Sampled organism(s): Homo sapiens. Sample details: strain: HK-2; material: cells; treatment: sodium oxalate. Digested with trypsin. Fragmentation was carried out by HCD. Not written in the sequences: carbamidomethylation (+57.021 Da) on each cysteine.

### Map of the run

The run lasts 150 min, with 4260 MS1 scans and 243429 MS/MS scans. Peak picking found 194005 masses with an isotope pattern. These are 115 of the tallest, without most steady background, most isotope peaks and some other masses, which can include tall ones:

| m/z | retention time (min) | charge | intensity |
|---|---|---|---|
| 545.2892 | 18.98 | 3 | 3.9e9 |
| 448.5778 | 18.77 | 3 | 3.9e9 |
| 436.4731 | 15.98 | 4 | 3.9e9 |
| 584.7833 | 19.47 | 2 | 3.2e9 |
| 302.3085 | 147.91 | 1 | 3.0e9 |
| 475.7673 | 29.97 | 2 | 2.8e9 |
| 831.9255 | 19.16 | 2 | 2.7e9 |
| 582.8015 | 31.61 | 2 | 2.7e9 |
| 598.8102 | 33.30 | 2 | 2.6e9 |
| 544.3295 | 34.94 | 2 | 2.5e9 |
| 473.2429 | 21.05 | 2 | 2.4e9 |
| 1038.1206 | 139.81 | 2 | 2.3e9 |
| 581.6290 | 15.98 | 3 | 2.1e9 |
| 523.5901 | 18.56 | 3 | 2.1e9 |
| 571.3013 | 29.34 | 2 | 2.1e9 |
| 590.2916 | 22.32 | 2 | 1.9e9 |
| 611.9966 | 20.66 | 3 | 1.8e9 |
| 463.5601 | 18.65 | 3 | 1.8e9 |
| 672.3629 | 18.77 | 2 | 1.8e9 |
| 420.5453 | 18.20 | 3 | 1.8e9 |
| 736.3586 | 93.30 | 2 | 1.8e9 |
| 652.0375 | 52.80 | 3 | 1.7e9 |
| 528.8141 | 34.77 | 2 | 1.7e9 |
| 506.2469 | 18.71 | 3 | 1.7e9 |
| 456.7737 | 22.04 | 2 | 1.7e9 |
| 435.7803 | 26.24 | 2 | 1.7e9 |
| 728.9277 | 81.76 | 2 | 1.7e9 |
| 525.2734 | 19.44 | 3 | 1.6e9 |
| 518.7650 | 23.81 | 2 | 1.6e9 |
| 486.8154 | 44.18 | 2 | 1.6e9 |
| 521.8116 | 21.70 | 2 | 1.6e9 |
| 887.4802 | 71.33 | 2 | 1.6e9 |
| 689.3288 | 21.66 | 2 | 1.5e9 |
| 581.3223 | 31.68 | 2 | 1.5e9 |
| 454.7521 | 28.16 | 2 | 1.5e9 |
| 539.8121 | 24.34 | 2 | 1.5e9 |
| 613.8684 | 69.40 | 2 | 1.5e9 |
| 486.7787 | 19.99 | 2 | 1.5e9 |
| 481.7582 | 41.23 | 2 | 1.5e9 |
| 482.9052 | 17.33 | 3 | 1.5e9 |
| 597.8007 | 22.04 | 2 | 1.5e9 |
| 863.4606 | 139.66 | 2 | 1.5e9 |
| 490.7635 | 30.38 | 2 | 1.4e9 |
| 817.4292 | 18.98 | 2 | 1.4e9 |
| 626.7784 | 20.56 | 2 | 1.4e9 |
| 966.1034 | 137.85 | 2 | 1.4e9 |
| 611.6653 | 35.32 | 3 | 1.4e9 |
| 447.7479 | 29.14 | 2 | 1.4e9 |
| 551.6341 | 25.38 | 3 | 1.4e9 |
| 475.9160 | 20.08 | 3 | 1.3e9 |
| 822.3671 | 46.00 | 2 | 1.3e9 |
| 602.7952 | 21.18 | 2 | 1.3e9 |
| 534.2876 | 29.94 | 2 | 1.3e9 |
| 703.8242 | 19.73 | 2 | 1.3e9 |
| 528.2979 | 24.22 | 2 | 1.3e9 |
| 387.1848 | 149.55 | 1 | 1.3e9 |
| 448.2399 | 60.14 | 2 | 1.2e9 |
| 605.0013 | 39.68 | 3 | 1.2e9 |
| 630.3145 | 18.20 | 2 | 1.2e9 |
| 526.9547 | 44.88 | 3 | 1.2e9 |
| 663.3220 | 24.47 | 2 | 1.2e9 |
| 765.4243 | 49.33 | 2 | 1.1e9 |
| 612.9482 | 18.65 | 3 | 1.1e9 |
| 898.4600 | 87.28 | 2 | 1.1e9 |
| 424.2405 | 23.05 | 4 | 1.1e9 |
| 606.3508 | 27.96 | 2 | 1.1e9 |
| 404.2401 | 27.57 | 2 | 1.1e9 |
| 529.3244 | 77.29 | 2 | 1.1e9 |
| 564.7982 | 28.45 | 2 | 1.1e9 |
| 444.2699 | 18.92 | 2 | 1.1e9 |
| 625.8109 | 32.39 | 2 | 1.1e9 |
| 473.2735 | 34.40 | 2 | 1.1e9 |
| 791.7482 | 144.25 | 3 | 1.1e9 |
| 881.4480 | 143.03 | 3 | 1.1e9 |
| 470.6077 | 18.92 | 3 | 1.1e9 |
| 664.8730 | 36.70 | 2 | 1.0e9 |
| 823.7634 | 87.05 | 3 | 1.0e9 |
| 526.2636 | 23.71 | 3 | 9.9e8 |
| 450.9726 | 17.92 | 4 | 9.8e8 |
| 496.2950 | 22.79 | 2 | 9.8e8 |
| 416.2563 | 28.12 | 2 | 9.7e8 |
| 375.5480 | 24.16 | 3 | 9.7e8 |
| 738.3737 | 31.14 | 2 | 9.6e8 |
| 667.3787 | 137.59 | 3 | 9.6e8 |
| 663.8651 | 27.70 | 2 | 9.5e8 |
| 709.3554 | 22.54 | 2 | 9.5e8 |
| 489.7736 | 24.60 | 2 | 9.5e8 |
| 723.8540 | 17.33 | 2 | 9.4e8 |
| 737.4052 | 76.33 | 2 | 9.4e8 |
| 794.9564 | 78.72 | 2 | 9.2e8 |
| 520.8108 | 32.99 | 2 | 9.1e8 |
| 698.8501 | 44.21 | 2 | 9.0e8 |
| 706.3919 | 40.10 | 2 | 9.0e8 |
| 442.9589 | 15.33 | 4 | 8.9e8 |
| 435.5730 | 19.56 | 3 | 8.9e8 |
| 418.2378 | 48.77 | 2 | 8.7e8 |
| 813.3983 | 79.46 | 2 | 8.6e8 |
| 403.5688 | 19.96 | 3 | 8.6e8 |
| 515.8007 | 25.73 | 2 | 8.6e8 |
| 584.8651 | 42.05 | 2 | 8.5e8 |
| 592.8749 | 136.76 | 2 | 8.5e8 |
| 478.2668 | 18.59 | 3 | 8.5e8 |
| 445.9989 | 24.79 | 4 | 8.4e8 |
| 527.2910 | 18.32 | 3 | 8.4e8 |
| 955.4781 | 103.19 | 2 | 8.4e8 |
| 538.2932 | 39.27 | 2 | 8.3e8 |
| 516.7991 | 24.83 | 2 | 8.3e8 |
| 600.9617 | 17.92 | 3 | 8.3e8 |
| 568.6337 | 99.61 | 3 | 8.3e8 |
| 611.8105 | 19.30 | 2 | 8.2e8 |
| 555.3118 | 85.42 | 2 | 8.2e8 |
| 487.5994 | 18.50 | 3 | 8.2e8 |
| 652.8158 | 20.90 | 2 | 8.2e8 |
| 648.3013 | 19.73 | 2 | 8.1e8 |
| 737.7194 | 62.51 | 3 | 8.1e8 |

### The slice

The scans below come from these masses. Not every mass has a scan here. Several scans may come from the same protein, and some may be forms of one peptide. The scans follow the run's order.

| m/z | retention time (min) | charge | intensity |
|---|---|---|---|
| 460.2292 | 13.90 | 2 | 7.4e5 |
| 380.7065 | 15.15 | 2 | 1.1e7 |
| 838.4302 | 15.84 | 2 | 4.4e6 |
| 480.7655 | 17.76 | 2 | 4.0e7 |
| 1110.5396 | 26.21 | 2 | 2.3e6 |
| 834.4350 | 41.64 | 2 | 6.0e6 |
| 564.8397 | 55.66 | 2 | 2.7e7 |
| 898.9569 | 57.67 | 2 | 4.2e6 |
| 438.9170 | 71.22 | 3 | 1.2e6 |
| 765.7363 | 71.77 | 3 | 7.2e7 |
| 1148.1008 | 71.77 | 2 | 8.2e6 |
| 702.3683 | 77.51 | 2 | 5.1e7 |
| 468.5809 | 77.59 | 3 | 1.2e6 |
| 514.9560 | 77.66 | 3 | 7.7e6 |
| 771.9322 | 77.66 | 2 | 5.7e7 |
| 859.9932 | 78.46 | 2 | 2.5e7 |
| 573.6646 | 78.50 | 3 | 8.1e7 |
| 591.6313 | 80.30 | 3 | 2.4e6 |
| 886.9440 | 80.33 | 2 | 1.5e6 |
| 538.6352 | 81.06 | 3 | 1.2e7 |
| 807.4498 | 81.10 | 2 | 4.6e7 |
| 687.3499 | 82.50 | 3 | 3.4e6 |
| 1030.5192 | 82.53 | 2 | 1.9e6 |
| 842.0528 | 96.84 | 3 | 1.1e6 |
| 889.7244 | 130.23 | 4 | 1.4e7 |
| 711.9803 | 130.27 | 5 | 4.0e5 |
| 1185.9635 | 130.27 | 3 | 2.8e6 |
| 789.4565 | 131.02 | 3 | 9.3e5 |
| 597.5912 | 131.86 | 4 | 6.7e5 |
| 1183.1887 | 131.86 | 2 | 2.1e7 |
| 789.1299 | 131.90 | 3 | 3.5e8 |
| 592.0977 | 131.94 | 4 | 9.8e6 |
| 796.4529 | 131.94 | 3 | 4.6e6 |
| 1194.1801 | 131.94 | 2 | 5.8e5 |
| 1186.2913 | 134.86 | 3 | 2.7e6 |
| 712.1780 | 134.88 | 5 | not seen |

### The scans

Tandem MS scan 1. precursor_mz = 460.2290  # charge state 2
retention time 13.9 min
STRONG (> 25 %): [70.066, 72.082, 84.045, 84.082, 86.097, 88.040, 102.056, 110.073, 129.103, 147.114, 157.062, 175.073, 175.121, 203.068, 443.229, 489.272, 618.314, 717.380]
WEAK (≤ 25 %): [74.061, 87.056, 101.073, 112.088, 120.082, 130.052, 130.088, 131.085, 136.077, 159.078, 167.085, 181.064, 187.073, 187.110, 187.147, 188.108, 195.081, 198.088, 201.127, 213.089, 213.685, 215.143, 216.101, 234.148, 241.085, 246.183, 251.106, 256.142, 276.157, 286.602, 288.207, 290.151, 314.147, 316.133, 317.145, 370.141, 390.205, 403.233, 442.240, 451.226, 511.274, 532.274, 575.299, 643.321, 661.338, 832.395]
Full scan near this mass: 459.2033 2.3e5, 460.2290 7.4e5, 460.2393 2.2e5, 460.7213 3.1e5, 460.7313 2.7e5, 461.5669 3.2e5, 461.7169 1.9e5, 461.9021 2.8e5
Best match: SDVEVNEK
Estimated confidence: 0.99
Source protein: 60 kDa heat shock protein, mitochondrial (HSPD1, P10809)
Fragment matches: 147.114 = y1, 276.157 = y2, 390.205 = y3, 489.272 = y4, 618.314 = y5, 717.380 = y6, 832.395 = y7, 203.068 = b2, 129.103 = y1-H2O, 130.088 = y1-NH3, 175.073 = a2, 451.226 = p-H2O(2+), 72.082 = immonium V, 84.045 = immonium E-H2O, 84.082 = immonium K-NH3, 87.056 = immonium N, 88.040 = immonium D, 102.056 = immonium E

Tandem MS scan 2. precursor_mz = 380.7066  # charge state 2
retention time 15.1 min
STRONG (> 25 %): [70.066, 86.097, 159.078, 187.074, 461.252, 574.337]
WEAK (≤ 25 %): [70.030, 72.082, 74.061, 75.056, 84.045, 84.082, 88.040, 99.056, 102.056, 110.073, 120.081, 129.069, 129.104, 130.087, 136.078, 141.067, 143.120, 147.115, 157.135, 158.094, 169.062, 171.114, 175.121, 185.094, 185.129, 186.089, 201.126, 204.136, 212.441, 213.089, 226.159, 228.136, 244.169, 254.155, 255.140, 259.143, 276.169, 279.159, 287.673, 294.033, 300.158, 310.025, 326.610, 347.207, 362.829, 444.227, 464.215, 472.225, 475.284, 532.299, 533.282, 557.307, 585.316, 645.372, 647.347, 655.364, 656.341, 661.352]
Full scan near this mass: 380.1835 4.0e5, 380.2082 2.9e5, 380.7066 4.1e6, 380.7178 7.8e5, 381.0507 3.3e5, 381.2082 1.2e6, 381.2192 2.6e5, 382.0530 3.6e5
Best match: DALNATR
Estimated confidence: 0.99
Source protein: 60 kDa heat shock protein, mitochondrial (HSPD1, P10809)
Fragment matches: 175.121 = y1, 276.169 = y2, 347.207 = y3, 461.252 = y4, 574.337 = y5, 287.673 = y5(2+), 645.372 = y6, 187.074 = b2, 300.158 = b3, 158.094 = y1-NH3, 259.143 = y2-NH3, 444.227 = y4-NH3, 557.307 = y5-NH3, 279.159 = y5-NH3(2+), 169.062 = b2-H2O, 88.040 = a1, 159.078 = a2, 157.135 = int(AL-CO), 185.129 = int(AL), 186.089 = int(NA), 228.136 = int(LN), 74.061 = immonium T, 86.097 = immonium L/I

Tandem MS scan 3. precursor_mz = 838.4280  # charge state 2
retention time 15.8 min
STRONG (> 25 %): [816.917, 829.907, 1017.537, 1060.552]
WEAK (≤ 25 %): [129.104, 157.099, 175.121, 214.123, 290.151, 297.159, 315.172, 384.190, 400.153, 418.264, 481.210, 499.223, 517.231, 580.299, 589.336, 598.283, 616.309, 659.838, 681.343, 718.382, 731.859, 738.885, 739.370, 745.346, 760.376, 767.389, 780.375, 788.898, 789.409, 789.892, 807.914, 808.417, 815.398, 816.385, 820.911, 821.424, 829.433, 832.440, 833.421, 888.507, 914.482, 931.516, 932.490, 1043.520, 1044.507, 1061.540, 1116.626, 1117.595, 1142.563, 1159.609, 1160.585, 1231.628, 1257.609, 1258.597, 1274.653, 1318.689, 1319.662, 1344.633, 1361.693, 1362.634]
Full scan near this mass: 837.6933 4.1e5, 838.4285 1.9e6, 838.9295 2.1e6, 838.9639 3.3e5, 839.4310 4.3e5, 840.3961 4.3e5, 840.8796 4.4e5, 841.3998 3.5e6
Best match: VGGTSDVEVNEK[+43.0058]KDR
Estimated confidence: 0.50
Alternatives: VGGTSDVEVNEKK[+43.0058]DR, probability 0.35
Localization is not certain.
Source protein: 60 kDa heat shock protein, mitochondrial (HSPD1, P10809)
Fragment matches under the best match: 175.121 = y1, 290.151 = y2, 589.336 = y4, 718.382 = y5, 832.440 = y6, 931.516 = y7, 1060.552 = y8, 1159.609 = y9, 580.299 = y9(2+), 1274.653 = y10, 1361.693 = y11, 681.343 = y11(2+), 731.859 = y12(2+), 760.376 = y13(2+), 788.898 = y14(2+), 157.099 = b2, 214.123 = b3, 315.172 = b4, 517.231 = b6, 616.309 = b7, 745.346 = b8, 1258.597 = b12, 815.398 = y6-NH3, 914.482 = y7-NH3, 1043.520 = y8-NH3, 1142.563 = y9-NH3, 1257.609 = y10-NH3, 1344.633 = y11-NH3, 780.375 = y14-NH3(2+), 297.159 = b4-H2O, 384.190 = b5-H2O, 499.223 = b6-H2O, 598.283 = b7-H2O, 129.104 = a2, 829.433 = p-H2O(2+), 829.907 = p-NH3(2+)

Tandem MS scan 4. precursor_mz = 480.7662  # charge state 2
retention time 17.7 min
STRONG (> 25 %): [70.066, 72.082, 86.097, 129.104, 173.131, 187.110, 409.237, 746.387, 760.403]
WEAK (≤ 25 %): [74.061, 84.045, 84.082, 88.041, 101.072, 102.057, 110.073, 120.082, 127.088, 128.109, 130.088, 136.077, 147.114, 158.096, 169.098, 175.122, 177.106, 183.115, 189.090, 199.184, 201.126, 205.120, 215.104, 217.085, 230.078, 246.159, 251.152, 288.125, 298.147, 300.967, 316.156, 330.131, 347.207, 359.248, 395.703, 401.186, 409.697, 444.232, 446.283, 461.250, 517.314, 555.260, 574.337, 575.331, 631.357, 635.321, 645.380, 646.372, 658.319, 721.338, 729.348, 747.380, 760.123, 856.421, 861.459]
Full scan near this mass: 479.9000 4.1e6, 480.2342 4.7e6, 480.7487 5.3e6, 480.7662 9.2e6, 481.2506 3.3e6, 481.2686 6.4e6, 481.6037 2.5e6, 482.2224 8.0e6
Compared with scan 2, this peptide measures about 200.12 Da heavier. The peaks in common include scan 2's y1, y3, y4, y5 and y6.
Best match: VTDALNATR
Estimated confidence: 0.99
Source protein: 60 kDa heat shock protein, mitochondrial (HSPD1, P10809)
Fragment matches: 175.122 = y1, 347.207 = y3, 461.250 = y4, 574.337 = y5, 645.380 = y6, 760.403 = y7, 861.459 = y8, 201.126 = b2, 316.156 = b3, 158.096 = y1-NH3, 444.232 = y4-NH3, 183.115 = b2-H2O, 298.147 = b3-H2O, 173.131 = a2, 288.125 = int(TDA), 72.082 = immonium V, 74.061 = immonium T, 86.097 = immonium L/I, 88.041 = immonium D

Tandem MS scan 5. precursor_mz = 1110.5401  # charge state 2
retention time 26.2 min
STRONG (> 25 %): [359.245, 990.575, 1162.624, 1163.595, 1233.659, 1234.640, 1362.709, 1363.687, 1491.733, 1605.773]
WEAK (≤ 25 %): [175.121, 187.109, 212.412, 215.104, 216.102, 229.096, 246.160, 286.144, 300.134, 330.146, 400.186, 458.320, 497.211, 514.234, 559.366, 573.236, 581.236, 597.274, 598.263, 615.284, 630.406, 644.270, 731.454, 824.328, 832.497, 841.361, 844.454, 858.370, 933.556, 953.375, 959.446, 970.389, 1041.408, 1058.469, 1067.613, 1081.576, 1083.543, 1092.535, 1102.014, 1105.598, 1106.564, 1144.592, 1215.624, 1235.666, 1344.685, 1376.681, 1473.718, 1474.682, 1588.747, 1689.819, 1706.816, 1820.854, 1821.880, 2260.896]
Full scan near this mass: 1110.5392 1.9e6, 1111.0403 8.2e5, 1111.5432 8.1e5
Best match: DVANNTNEEAGDGTTTATVLAR
Estimated confidence: 0.99
Source protein: 60 kDa heat shock protein, mitochondrial (HSPD1, P10809)
Fragment matches: 175.121 = y1, 246.160 = y2, 359.245 = y3, 458.320 = y4, 559.366 = y5, 630.406 = y6, 731.454 = y7, 832.497 = y8, 933.556 = y9, 990.575 = y10, 1105.598 = y11, 1162.624 = y12, 1233.659 = y13, 1362.709 = y14, 1491.733 = y15, 1605.773 = y16, 1706.816 = y17, 1820.854 = y18, 215.104 = b2, 286.144 = b3, 400.186 = b4, 514.234 = b5, 615.284 = b6, 858.370 = b8, 1058.469 = b10, 1144.592 = y12-H2O, 1215.624 = y13-H2O, 1344.685 = y14-H2O, 1473.718 = y15-H2O, 1588.747 = y16-NH3, 1689.819 = y17-NH3, 959.446 = y19-NH3(2+), 497.211 = b5-NH3, 597.274 = b6-H2O, 598.263 = b6-NH3, 970.389 = b9-NH3, 1041.408 = b10-NH3, 187.109 = a2, 1102.014 = p-NH3(2+), 216.102 = int(NT), 229.096 = int(NN), 300.134 = int(ANN), 330.146 = int(NNT)

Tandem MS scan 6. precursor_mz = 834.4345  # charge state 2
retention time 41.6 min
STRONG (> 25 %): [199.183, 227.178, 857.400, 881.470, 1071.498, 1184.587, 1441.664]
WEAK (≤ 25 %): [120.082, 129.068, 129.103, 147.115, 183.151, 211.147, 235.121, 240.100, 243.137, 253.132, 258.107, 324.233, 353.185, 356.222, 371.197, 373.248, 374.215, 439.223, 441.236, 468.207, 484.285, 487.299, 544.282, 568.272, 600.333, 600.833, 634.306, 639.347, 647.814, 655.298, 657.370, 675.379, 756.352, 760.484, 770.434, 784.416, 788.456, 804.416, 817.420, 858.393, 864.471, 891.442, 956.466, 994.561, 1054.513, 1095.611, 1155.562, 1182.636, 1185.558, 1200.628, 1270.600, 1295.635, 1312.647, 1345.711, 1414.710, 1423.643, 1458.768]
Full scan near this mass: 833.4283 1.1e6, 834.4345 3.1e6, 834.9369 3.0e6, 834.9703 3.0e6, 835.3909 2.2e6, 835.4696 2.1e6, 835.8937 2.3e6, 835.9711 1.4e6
Best match: IIEQLDVTTSEYEK
Estimated confidence: 0.99
Source protein: 60 kDa heat shock protein, mitochondrial (HSPD1, P10809)
Fragment matches: 147.115 = y1, 439.223 = y3, 568.272 = y4, 655.298 = y5, 756.352 = y6, 857.400 = y7, 956.466 = y8, 1071.498 = y9, 1184.587 = y10, 1312.647 = y11, 1441.664 = y12, 227.178 = b2, 356.222 = b3, 484.285 = b4, 129.103 = y1-H2O, 1295.635 = y11-NH3, 647.814 = y11-H2O(2+), 199.183 = a2, 243.137 = int(IE), 353.185 = int(IEQ-H2O), 371.197 = int(IEQ)

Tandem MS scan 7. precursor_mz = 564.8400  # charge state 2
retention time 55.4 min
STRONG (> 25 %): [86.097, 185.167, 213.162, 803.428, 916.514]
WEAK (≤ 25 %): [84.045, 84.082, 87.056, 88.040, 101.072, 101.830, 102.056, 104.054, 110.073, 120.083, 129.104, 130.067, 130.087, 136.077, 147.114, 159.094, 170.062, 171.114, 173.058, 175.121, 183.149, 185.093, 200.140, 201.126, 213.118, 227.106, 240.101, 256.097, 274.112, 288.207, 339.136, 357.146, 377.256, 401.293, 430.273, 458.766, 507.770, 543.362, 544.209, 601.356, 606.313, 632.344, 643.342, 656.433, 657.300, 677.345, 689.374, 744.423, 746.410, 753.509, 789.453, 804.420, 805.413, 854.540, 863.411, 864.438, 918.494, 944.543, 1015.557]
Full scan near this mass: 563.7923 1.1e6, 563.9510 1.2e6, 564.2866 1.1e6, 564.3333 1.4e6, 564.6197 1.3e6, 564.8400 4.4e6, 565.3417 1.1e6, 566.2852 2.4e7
Best match: IVLGGGCALLR
Estimated confidence: 0.99
Source protein: 60 kDa heat shock protein, mitochondrial (HSPD1, P10809)
Fragment matches: 175.121 = y1, 288.207 = y2, 401.293 = y3, 746.410 = y7, 803.428 = y8, 916.514 = y9, 458.766 = y9(2+), 213.162 = b2, 185.167 = a2, 171.114 = int(LG), 86.097 = immonium L/I

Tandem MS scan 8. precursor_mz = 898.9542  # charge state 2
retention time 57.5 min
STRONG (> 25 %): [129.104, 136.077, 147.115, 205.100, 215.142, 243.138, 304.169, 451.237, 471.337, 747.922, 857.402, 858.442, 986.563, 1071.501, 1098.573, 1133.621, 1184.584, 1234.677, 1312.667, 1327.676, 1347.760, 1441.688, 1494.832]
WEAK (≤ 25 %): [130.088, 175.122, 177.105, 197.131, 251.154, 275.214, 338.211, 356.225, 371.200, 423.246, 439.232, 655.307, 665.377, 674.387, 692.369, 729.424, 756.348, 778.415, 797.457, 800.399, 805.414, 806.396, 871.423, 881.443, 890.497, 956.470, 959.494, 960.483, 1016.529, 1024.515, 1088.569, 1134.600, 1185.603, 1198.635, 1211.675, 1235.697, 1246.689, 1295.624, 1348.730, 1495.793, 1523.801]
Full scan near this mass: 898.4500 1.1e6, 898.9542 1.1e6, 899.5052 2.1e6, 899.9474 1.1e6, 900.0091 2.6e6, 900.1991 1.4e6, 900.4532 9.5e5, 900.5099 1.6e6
Against scan 6, this peptide measures about 129.04 Da heavier. Recurring here: that scan's y1, y5, y6, y7, y8, y9, y10 and y12. Moved by the same mass: scan 6's b2 to 356.225 (b3 here).
Best match: EIIEQLDVTTSEYEK
Estimated confidence: 0.99
Source protein: 60 kDa heat shock protein, mitochondrial (HSPD1, P10809)
Fragment matches: 147.115 = y1, 655.307 = y5, 756.348 = y6, 857.402 = y7, 956.470 = y8, 1071.501 = y9, 1184.584 = y10, 1441.688 = y12, 243.138 = b2, 356.225 = b3, 129.104 = y1-H2O, 130.088 = y1-NH3, 1295.624 = y11-NH3, 338.211 = b3-H2O, 215.142 = a2, 371.200 = int(IEQ), 136.077 = immonium Y

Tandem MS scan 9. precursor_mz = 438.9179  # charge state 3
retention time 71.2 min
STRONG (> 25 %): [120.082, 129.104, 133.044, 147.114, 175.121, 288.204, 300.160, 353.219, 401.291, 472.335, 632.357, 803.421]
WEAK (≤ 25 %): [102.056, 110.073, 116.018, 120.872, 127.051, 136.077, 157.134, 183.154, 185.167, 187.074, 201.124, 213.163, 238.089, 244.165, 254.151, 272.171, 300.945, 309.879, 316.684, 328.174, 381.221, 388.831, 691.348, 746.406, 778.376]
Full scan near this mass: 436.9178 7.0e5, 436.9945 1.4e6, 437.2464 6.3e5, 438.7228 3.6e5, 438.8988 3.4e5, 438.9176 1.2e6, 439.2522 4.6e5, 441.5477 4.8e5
Relative to scan 7, the neutral mass is about 186.07 Da heavier. Recurring here: scan 7's y1, y2, y3, y7 and y8.
Best match: EGIVLGGGCALLR
Estimated confidence: 0.99
Source protein: 60 kDa heat shock protein, mitochondrial (HSPD1, P10809)
Fragment matches: 175.121 = y1, 288.204 = y2, 401.291 = y3, 472.335 = y4, 632.357 = y5, 316.684 = y5(2+), 746.406 = y7, 803.421 = y8, 187.074 = b2, 300.160 = b3, 381.221 = b4-H2O, 102.056 = a1, 133.044 = immonium C(cam)

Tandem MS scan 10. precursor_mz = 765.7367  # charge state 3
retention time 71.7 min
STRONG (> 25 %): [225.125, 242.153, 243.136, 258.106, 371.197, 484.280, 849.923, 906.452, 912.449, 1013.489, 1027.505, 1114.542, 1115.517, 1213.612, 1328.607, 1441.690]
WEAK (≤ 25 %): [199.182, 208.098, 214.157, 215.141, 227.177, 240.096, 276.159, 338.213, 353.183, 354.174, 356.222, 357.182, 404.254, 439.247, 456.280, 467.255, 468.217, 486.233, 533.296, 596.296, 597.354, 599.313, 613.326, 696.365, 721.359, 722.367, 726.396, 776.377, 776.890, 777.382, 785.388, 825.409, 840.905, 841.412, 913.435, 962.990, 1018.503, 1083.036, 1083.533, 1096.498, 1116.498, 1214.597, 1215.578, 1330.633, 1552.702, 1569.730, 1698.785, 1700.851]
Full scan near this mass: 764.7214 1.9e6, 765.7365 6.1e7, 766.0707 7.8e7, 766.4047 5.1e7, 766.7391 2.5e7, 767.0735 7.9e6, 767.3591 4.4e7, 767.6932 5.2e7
Best match: IQEIIEQLDVTTSEYEKEK
Estimated confidence: 0.99
Source protein: 60 kDa heat shock protein, mitochondrial (HSPD1, P10809)
Fragment matches: 276.159 = y2, 404.254 = y3, 533.296 = y4, 696.365 = y5, 825.409 = y6, 912.449 = y7, 1013.489 = y8, 1114.542 = y9, 1213.612 = y10, 1328.607 = y11, 1441.690 = y12, 721.359 = y12(2+), 785.388 = y13(2+), 1698.785 = y14, 849.923 = y14(2+), 906.452 = y15(2+), 962.990 = y16(2+), 1027.505 = y17(2+), 242.153 = b2, 371.197 = b3, 484.280 = b4, 597.354 = b5, 726.396 = b6, 1096.498 = y9-H2O, 776.377 = y13-H2O(2+), 776.890 = y13-NH3(2+), 840.905 = y14-H2O(2+), 841.412 = y14-NH3(2+), 1018.503 = y17-H2O(2+), 1083.036 = y18-NH3(2+), 225.125 = b2-NH3, 353.183 = b3-H2O, 354.174 = b3-NH3, 467.255 = b4-NH3, 214.157 = a2, 199.182 = int(II-CO), 215.141 = int(EI-CO), 227.177 = int(II), 243.136 = int(EI), 338.213 = int(EII-H2O), 356.222 = int(EII), 357.182 = int(QLD), 1083.533 = y18-NH3(2+) isotope

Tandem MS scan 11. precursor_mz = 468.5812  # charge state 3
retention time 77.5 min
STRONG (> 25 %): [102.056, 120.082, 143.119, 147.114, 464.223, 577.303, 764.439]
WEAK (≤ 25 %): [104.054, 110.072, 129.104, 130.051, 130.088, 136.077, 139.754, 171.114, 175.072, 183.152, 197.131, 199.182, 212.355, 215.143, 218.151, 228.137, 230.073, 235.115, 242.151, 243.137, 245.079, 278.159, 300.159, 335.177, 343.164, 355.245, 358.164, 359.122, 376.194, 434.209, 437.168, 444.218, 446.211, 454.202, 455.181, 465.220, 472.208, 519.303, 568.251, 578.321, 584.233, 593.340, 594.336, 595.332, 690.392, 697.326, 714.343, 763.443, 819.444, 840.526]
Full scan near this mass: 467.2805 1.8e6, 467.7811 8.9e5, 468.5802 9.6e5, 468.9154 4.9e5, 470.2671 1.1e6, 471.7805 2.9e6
Best match: LNDELEIIEGMK
Estimated confidence: 0.99
Source protein: 60 kDa heat shock protein, mitochondrial (HSPD1, P10809)
Fragment matches: 147.114 = y1, 278.159 = y2, 335.177 = y3, 464.223 = y4, 577.303 = y5, 690.392 = y6, 819.444 = y7, 228.137 = b2, 343.164 = b3, 472.208 = b4, 714.343 = b6, 129.104 = y1-H2O, 130.088 = y1-NH3, 446.211 = y4-H2O, 454.202 = b4-H2O, 455.181 = b4-NH3, 300.159 = int(IEG), 358.164 = int(DEL), 359.122 = int(NDE), 102.056 = immonium E, 104.054 = immonium M

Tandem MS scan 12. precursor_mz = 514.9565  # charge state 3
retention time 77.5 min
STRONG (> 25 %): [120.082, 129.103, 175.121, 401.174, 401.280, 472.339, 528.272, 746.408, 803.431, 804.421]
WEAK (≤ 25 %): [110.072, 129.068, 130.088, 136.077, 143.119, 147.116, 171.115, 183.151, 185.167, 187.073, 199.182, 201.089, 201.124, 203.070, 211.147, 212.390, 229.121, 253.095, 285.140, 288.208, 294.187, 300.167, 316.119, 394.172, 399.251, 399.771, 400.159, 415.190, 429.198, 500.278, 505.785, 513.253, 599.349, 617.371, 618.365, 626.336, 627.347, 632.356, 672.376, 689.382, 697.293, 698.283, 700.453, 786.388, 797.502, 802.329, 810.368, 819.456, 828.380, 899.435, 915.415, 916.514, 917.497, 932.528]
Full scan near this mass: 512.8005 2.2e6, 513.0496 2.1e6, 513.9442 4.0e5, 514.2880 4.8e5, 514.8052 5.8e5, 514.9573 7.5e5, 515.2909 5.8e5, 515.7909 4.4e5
Against scan 9, this peptide measures about 228.12 Da heavier. Recurring here: that scan's y1, y2, y4, y5, y7 and y8. Moved by the same mass: that scan's b2 to 415.190 (b4 here), b3 to 528.272 (b5 here).
Best match: VEEGIVLGGGCALLR
Estimated confidence: 0.99
Source protein: 60 kDa heat shock protein, mitochondrial (HSPD1, P10809)
Fragment matches: 175.121 = y1, 288.208 = y2, 472.339 = y4, 632.356 = y5, 689.382 = y6, 746.408 = y7, 803.431 = y8, 916.514 = y9, 229.121 = b2, 415.190 = b4, 528.272 = b5, 627.347 = b6, 786.388 = y8-NH3, 201.124 = a2, 500.278 = a5, 599.349 = a6, 316.119 = int(EEG)

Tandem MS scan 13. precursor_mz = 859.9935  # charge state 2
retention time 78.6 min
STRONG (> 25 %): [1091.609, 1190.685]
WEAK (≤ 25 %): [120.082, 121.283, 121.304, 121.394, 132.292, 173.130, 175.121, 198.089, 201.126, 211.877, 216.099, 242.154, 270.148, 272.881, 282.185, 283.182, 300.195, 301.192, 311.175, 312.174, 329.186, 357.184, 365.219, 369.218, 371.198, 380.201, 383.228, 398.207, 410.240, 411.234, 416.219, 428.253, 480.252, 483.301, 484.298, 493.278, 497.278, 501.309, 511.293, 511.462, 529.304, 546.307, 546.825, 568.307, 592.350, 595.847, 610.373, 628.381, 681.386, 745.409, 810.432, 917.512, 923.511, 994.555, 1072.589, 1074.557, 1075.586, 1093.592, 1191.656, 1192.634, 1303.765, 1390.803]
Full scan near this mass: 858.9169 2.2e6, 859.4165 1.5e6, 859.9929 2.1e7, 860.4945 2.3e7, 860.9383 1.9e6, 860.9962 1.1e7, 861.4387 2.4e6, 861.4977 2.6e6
Best match: SIQSIVPALEIANAHR
Estimated confidence: 0.99
Source protein: 60 kDa heat shock protein, mitochondrial (HSPD1, P10809)
Fragment matches: 175.121 = y1, 568.307 = y5, 681.386 = y6, 810.432 = y7, 923.511 = y8, 994.555 = y9, 1091.609 = y10, 546.307 = y10(2+), 1190.685 = y11, 595.847 = y11(2+), 1303.765 = y12, 1390.803 = y13, 201.126 = b2, 329.186 = b3, 416.219 = b4, 529.304 = b5, 628.381 = b6, 311.175 = b3-H2O, 398.207 = b4-H2O, 511.293 = b5-H2O, 173.130 = a2, 301.192 = a3, 501.309 = a5, 198.089 = int(QS-H2O), 216.099 = int(QS), 242.154 = int(IQ), 282.185 = int(PAL), 300.195 = int(SIV), 428.253 = int(QSIV)

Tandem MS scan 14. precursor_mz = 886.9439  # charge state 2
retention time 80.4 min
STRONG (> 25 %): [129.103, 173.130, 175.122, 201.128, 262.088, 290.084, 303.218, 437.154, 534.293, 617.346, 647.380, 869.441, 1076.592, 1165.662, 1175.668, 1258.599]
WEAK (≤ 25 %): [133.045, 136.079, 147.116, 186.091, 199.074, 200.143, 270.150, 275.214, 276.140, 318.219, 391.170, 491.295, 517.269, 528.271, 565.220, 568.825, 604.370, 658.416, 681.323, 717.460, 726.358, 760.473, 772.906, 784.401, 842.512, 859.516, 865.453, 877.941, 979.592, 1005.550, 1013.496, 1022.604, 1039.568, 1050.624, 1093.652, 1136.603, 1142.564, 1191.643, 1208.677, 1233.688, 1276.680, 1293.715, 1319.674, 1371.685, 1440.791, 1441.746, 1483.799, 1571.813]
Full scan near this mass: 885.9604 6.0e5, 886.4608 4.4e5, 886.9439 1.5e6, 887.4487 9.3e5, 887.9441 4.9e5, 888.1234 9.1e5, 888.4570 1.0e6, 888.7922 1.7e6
Best match: CEFQDAYVLLSEK[+43.0058]K
Estimated confidence: 0.90
Source protein: 60 kDa heat shock protein, mitochondrial (HSPD1, P10809)
Fragment matches: 147.116 = y1, 318.219 = y2, 534.293 = y4, 647.380 = y5, 760.473 = y6, 859.516 = y7, 1022.604 = y8, 1093.652 = y9, 1208.677 = y10, 1483.799 = y12, 290.084 = b2, 437.154 = b3, 565.220 = b4, 129.103 = y1-H2O, 517.269 = y4-NH3, 842.512 = y7-NH3, 1076.592 = y9-NH3, 1191.643 = y10-NH3, 1319.674 = y11-NH3, 133.045 = a1, 262.088 = a2, 877.941 = p-H2O(2+), 136.079 = immonium Y

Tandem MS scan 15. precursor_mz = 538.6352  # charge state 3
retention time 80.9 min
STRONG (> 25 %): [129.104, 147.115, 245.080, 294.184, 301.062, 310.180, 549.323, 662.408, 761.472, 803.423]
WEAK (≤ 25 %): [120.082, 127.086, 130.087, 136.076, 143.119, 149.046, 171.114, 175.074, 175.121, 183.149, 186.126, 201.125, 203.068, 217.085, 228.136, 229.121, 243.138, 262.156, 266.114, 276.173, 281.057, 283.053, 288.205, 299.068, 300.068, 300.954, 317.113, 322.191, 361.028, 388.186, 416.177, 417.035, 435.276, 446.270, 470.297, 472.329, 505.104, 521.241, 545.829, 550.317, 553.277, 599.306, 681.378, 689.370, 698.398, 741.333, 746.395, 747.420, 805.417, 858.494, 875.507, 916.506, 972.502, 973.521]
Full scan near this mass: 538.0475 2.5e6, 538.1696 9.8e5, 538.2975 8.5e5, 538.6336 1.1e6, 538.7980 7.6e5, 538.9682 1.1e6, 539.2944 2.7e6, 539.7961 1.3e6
Relative to scan 12, this peptide measures about 71.04 Da heavier. The peaks in common include that scan's y1, y2, y4, y7, y8 and y9. Moved by the same mass: that scan's b5 to 599.306 (b6 here).
Best match: AVEEGIVLGGGCALLR
Estimated confidence: 0.99
Source protein: 60 kDa heat shock protein, mitochondrial (HSPD1, P10809)
Fragment matches: 175.121 = y1, 288.205 = y2, 472.329 = y4, 746.395 = y7, 803.423 = y8, 916.506 = y9, 171.114 = b2, 599.306 = b6, 143.119 = a2

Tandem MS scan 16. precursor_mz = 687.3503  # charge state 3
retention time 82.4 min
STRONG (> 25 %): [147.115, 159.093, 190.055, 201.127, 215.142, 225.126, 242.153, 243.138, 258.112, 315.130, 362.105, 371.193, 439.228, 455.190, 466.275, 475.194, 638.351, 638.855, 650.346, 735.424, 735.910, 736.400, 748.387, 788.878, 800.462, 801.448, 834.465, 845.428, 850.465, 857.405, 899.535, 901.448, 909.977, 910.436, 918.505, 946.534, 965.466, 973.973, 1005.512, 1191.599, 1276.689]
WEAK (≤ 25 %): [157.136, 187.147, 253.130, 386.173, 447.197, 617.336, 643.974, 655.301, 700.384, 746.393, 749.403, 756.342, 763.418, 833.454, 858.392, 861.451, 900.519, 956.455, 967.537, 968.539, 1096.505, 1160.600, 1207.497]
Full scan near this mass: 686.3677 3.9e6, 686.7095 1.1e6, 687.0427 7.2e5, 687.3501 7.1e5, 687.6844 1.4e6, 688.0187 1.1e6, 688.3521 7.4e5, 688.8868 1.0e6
Relative to scan 10, the neutral mass is about 235.16 Da lighter. The peaks in common include scan 10's b2 and b3. Moved by the same mass, divided by the ion's charge: scan 10's y15(2+) to 788.878 (y13(2+) here), y16(2+) to 845.428 (y14(2+) here).
Best match: IQEIIEQLDVTTSEYEK + a sodium ion in place of a proton (+21.982 Da) (site open)
Estimated confidence: 0.90
Source protein: 60 kDa heat shock protein, mitochondrial (HSPD1, P10809)
Fragment matches: 147.115 = y1, 439.228 = y3, 655.301 = y5, 756.342 = y6, 857.405 = y7, 956.455 = y8, 788.878 = y13(2+), 845.428 = y14(2+), 973.973 = y16(2+), 242.153 = b2, 371.193 = b3, 967.537 = b8, 901.448 = y15-NH3(2+), 965.466 = y16-NH3(2+), 225.126 = b2-NH3, 466.275 = b4-H2O, 968.539 = b8 isotope

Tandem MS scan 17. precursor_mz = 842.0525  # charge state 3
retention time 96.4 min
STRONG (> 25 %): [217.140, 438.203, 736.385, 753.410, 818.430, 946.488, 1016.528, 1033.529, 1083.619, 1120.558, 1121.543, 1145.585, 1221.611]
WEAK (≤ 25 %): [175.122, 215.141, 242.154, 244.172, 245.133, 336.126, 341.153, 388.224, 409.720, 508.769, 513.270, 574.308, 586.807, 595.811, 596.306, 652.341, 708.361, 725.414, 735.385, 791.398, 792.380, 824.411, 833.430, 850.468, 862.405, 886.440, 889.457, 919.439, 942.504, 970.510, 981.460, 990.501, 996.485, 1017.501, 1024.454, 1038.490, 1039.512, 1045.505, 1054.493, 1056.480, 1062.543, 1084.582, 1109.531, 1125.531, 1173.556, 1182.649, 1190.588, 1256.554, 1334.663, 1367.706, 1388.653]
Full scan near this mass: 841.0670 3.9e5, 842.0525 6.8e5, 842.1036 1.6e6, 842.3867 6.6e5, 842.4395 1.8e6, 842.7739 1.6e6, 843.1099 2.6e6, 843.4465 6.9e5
Best match: IMQSSSEVGYDAMAGDFVNM[+15.9949]VEK
Estimated confidence: 0.85
Source protein: 60 kDa heat shock protein, mitochondrial (HSPD1, P10809)
Fragment matches: 1054.493 = y9, 1125.531 = y10, 245.133 = b2, 862.405 = b8, 990.501 = y9-CH4SO, 217.140 = a2
Probably mixed in: QLLHNFPPDQLTSSGAPFWSGPK (3+), giving 242.154 = b2, 388.224 = y4, 753.410 = b6, 889.457 = y8, 946.488 = y9, 1062.543 = b9

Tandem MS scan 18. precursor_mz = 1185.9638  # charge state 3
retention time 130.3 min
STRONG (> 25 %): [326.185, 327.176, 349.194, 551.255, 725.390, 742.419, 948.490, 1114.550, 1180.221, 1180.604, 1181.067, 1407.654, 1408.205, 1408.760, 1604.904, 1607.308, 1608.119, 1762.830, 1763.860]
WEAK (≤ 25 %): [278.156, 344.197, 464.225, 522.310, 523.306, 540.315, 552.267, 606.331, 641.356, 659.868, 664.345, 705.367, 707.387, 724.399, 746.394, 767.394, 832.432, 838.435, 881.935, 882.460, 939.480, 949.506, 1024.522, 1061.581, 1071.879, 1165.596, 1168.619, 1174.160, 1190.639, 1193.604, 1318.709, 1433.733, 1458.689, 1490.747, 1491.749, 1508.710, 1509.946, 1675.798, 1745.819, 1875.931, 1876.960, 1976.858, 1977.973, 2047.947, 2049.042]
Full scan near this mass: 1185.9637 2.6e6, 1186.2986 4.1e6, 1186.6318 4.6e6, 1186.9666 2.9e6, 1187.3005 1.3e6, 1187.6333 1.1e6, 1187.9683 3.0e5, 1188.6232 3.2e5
Best match: QSKPVTTPEEIAQVATISANGDKEIGNIISDAMK
Estimated confidence: 0.99
Source protein: 60 kDa heat shock protein, mitochondrial (HSPD1, P10809)
Fragment matches: 278.156 = y2, 349.194 = y3, 464.225 = y4, 551.255 = y5, 664.345 = y6, 948.490 = y9, 1061.581 = y10, 1190.639 = y11, 1318.709 = y12, 659.868 = y12(2+), 1433.733 = y13, 1490.747 = y14, 1675.798 = y16, 838.435 = y16(2+), 1762.830 = y17, 881.935 = y17(2+), 1875.931 = y18, 1024.522 = y20(2+), 344.197 = b3, 540.315 = b5, 641.356 = b6, 742.419 = b7, 705.367 = b13(2+), 1745.819 = y17-NH3, 326.185 = b3-H2O, 522.310 = b5-H2O, 724.399 = b7-H2O, 725.390 = b7-NH3, 1193.604 = b11-NH3, 1491.749 = b14-NH3, 746.394 = b14-NH3(2+), 832.432 = b16-NH3(2+), 2049.042 = b20-NH3

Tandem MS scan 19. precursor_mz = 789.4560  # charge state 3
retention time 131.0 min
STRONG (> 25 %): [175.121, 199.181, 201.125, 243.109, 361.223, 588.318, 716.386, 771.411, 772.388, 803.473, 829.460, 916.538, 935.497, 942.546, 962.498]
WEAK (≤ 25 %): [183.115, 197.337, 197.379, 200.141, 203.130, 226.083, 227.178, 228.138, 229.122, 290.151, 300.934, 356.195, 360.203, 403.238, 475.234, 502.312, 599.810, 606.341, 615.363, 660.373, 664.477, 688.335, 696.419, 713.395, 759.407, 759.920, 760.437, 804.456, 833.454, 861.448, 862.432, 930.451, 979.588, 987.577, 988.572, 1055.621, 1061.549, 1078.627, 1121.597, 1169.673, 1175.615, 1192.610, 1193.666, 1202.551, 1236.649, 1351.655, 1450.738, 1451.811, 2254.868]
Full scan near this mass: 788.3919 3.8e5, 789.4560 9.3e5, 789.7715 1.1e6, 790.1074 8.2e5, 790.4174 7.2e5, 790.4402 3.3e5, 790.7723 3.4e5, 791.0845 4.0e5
Best match: KPLVIIAEDVDGEALSTLVLN[+0.9840]R
Estimated confidence: 0.90
Source protein: 60 kDa heat shock protein, mitochondrial (HSPD1, P10809)
Fragment matches: 175.121 = y1, 290.151 = y2, 403.238 = y3, 803.473 = y7, 916.538 = y8, 987.577 = y9, 664.477 = b6, 979.588 = b9, 1193.666 = b11, 988.572 = y9 isotope

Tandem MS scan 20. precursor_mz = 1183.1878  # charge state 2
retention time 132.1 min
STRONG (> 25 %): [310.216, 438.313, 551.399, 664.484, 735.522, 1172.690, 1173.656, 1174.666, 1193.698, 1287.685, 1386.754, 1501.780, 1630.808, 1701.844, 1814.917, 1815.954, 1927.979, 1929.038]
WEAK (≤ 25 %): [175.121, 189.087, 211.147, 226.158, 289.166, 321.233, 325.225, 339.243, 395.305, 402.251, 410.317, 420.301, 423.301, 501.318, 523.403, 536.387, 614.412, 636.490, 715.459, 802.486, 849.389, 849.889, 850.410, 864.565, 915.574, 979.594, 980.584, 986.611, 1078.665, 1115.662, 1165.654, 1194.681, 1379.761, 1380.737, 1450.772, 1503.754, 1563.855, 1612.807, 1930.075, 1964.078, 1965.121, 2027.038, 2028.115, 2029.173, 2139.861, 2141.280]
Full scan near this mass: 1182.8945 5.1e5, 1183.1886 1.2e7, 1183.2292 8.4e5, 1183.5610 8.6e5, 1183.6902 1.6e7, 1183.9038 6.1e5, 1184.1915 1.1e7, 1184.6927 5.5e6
Compared with scan 19, the neutral mass is about 0.99 Da lighter. Shared peaks include scan 19's b6, b9 and y1. Shifted by that mass: scan 19's y2 to 289.166, y3 to 402.251, y7 to 802.486, y8 to 915.574, y9 to 986.611.
Best match: KPLVIIAEDVDGEALSTLVLNR
Estimated confidence: 0.98
Source protein: 60 kDa heat shock protein, mitochondrial (HSPD1, P10809)
Fragment matches: 175.121 = y1, 289.166 = y2, 402.251 = y3, 501.318 = y4, 614.412 = y5, 715.459 = y6, 802.486 = y7, 915.574 = y8, 986.611 = y9, 1115.662 = y10, 1172.690 = y11, 1287.685 = y12, 1386.754 = y13, 1501.780 = y14, 226.158 = b2, 339.243 = b3, 438.313 = b4, 551.399 = b5, 664.484 = b6, 735.522 = b7, 864.565 = b8, 979.594 = b9, 1078.665 = b10, 1193.698 = b11, 1379.761 = b13, 321.233 = b3-H2O, 420.301 = b4-H2O, 410.317 = a4, 523.403 = a5, 636.490 = a6, 1174.666 = p-NH3(2+), 189.087 = int(ST), 211.147 = int(PL), 310.216 = int(PLV), 423.301 = int(PLVI), 536.387 = int(PLVII)

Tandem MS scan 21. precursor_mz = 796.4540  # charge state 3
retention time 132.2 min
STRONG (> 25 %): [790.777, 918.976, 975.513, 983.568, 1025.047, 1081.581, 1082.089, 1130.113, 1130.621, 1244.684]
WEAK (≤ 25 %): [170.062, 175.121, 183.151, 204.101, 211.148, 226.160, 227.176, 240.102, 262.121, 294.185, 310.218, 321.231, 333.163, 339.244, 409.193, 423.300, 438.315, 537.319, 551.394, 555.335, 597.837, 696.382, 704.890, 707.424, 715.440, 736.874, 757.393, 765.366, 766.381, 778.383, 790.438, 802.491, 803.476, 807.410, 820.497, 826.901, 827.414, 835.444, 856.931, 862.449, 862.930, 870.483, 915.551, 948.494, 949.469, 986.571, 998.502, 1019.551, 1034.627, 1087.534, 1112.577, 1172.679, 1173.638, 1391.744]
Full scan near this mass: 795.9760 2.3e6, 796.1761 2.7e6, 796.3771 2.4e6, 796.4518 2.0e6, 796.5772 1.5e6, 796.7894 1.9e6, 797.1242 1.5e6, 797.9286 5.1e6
Compared with scan 20, the neutral mass is about 21.98 Da heavier. The peaks in common include that scan's b3, b4, b5, y1, y7 and y11.
Best match: KPLVIIAEDVDGEALSTLVLNR, carrying a sodium ion in place of a proton (+21.982 Da) at an undetermined site
Estimated confidence: 0.90
Source protein: 60 kDa heat shock protein, mitochondrial (HSPD1, P10809)
Fragment matches: 175.121 = y1, 715.440 = y6, 802.491 = y7, 915.551 = y8, 1172.679 = y11, 826.901 = y15(2+), 918.976 = y17(2+), 975.513 = y18(2+), 1025.047 = y19(2+), 1081.581 = y20(2+), 1130.113 = y21(2+), 339.244 = b3, 438.315 = b4, 551.394 = b5, 736.874 = b14(2+), 321.231 = b3-H2O, 211.148 = b4-NH3(2+), 983.568 = b9-H2O, 790.438 = p-H2O(3+), 790.777 = p-NH3(3+), 227.176 = int(II), 423.300 = int(PLVI), 1082.089 = y20(2+) isotope, 1130.621 = y21(2+) isotope

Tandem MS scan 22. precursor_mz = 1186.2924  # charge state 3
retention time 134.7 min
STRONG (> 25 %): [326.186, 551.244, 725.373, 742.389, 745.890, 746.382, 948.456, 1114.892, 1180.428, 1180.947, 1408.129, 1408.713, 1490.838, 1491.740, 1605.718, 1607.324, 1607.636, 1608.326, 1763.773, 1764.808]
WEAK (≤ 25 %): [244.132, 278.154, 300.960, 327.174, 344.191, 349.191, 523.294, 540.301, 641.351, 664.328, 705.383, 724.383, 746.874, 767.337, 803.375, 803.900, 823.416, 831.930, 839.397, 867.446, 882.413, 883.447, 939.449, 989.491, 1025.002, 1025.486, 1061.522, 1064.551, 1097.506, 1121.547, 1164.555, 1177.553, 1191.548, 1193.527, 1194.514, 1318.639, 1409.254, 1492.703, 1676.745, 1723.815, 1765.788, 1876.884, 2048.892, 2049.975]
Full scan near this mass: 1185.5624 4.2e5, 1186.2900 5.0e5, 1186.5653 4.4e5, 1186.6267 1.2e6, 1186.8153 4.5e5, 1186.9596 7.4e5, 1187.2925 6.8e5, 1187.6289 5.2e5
Best match: QSKPVTTPEEIAQVATISAN[+0.9840]GDKEIGNIISDAMK
Estimated confidence: 0.45
Alternatives: QSKPVTTPEEIAQVATISANGDKEIGN[+0.9840]IISDAMK, probability 0.40
Localization is not certain.
Source protein: 60 kDa heat shock protein, mitochondrial (HSPD1, P10809)
Fragment matches under the best match: 278.154 = y2, 349.191 = y3, 551.244 = y5, 664.328 = y6, 745.890 = y14(2+), 803.375 = y15(2+), 882.413 = y17(2+), 989.491 = y19(2+), 1025.002 = y20(2+), 1607.324 = y31(2+), 344.191 = b3, 540.301 = b5, 641.351 = b6, 326.186 = b3-H2O, 523.294 = b5-NH3, 724.383 = b7-H2O, 725.373 = b7-NH3, 1491.740 = b14-NH3, 746.382 = b14-NH3(2+), 831.930 = b16-H2O(2+)

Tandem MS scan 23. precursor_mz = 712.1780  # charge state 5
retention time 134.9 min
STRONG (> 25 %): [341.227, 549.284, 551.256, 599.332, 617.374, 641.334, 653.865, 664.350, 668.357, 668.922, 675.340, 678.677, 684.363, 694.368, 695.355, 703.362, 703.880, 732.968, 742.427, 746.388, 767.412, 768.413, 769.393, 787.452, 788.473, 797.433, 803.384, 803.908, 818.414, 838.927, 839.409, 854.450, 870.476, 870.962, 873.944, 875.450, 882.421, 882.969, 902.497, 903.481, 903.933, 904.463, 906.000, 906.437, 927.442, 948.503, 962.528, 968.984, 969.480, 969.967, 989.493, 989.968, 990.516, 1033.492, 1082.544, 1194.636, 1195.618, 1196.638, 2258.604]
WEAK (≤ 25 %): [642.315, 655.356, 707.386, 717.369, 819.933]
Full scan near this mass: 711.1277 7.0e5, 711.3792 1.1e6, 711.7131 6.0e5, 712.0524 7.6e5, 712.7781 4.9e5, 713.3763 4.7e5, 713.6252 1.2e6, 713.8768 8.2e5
Compared with scan 18, the neutral mass is about 0.98 Da heavier. Shared peaks include scan 18's y5. Moved by the same mass, divided by the ion's charge: that scan's y16(2+) to 838.927, y17(2+) to 882.421.
Best match: QSKPVTTPEEIAQVATISAN[+0.9840]GDKEIGNIISDAMK
Estimated confidence: 0.50
Source protein: 60 kDa heat shock protein, mitochondrial (HSPD1, P10809), if the peptide is right
Fragment matches: 551.256 = y5, 717.369 = y13(2+), 803.384 = y15(2+), 838.927 = y16(2+), 882.421 = y17(2+), 989.493 = y19(2+), 549.284 = b10(2+), 641.334 = b12(2+), 746.388 = b14-NH3(2+)

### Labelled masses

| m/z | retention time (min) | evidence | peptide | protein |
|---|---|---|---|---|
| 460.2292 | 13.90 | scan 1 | SDVEVNEK | HSPD1 |
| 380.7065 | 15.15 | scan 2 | DALNATR | HSPD1 |
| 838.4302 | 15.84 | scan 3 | VGGTSDVEVNEK[+43.0058]KDR (site uncertain) | HSPD1 |
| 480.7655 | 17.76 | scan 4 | VTDALNATR | HSPD1 |
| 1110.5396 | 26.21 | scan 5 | DVANNTNEEAGDGTTTATVLAR | HSPD1 |
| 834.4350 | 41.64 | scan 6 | IIEQLDVTTSEYEK | HSPD1 |
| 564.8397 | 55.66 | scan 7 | IVLGGGCALLR | HSPD1 |
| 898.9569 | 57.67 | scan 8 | EIIEQLDVTTSEYEK | HSPD1 |
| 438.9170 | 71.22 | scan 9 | EGIVLGGGCALLR | HSPD1 |
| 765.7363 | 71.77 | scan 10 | IQEIIEQLDVTTSEYEKEK | HSPD1 |
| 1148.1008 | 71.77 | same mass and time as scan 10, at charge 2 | IQEIIEQLDVTTSEYEKEK | HSPD1 |
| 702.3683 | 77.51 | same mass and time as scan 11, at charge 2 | LNDELEIIEGMK | HSPD1 |
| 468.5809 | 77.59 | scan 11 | LNDELEIIEGMK | HSPD1 |
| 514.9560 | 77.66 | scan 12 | VEEGIVLGGGCALLR | HSPD1 |
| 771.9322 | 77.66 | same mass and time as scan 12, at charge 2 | VEEGIVLGGGCALLR | HSPD1 |
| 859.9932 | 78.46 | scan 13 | SIQSIVPALEIANAHR | HSPD1 |
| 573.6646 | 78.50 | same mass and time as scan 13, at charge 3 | SIQSIVPALEIANAHR | HSPD1 |
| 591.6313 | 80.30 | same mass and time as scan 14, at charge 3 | CEFQDAYVLLSEK[+43.0058]K | HSPD1 |
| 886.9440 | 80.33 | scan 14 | CEFQDAYVLLSEK[+43.0058]K | HSPD1 |
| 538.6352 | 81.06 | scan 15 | AVEEGIVLGGGCALLR | HSPD1 |
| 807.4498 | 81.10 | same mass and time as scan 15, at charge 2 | AVEEGIVLGGGCALLR | HSPD1 |
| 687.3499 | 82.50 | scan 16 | IQEIIEQLDVTTSEYEK with a sodium ion in place of a proton (+21.982 Da); the site is not settled | HSPD1 |
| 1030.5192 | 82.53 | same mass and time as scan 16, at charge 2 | IQEIIEQLDVTTSEYEK plus a sodium ion in place of a proton (+21.982 Da), site not determined | HSPD1 |
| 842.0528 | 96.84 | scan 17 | IMQSSSEVGYDAMAGDFVNM[+15.9949]VEK | HSPD1 |
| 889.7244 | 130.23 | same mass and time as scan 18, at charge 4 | QSKPVTTPEEIAQVATISANGDKEIGNIISDAMK | HSPD1 |
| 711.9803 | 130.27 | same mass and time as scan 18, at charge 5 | QSKPVTTPEEIAQVATISANGDKEIGNIISDAMK | HSPD1 |
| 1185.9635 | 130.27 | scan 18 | QSKPVTTPEEIAQVATISANGDKEIGNIISDAMK | HSPD1 |
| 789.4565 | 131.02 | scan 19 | KPLVIIAEDVDGEALSTLVLN[+0.9840]R | HSPD1 |
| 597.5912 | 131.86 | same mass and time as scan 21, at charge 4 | KPLVIIAEDVDGEALSTLVLNR and a sodium ion in place of a proton (+21.982 Da), position not fixed by the fragments | HSPD1 |
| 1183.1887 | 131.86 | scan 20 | KPLVIIAEDVDGEALSTLVLNR | HSPD1 |
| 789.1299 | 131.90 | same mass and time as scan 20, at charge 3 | KPLVIIAEDVDGEALSTLVLNR | HSPD1 |
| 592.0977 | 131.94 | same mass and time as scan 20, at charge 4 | KPLVIIAEDVDGEALSTLVLNR | HSPD1 |
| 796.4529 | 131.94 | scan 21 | KPLVIIAEDVDGEALSTLVLNR plus a sodium ion in place of a proton (+21.982 Da), site not determined | HSPD1 |
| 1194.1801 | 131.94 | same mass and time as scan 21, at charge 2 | KPLVIIAEDVDGEALSTLVLNR plus a sodium ion in place of a proton (+21.982 Da), site not determined | HSPD1 |
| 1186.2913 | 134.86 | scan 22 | QSKPVTTPEEIAQVATISAN[+0.9840]GDKEIGNIISDAMK (site uncertain) | HSPD1 |
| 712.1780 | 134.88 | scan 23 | QSKPVTTPEEIAQVATISAN[+0.9840]GDKEIGNIISDAMK (uncertain) | HSPD1, if the peptide is right |

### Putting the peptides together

- Scans 1, 2, 3, 4, 5, 6, 7, 8, 9, 10, 11, 12, 13, 14, 15, 16, 17, 18, 19, 20, 21 and 22: 19 peptides of 60 kDa heat shock protein, mitochondrial (HSPD1, P10809). These scans cover residues 100-121, 158-191, 207-218, 237-250, 253-290, 371-389, 406-429, 431-446 and 494-516 of its 573 residues. Scan 23 may belong here too.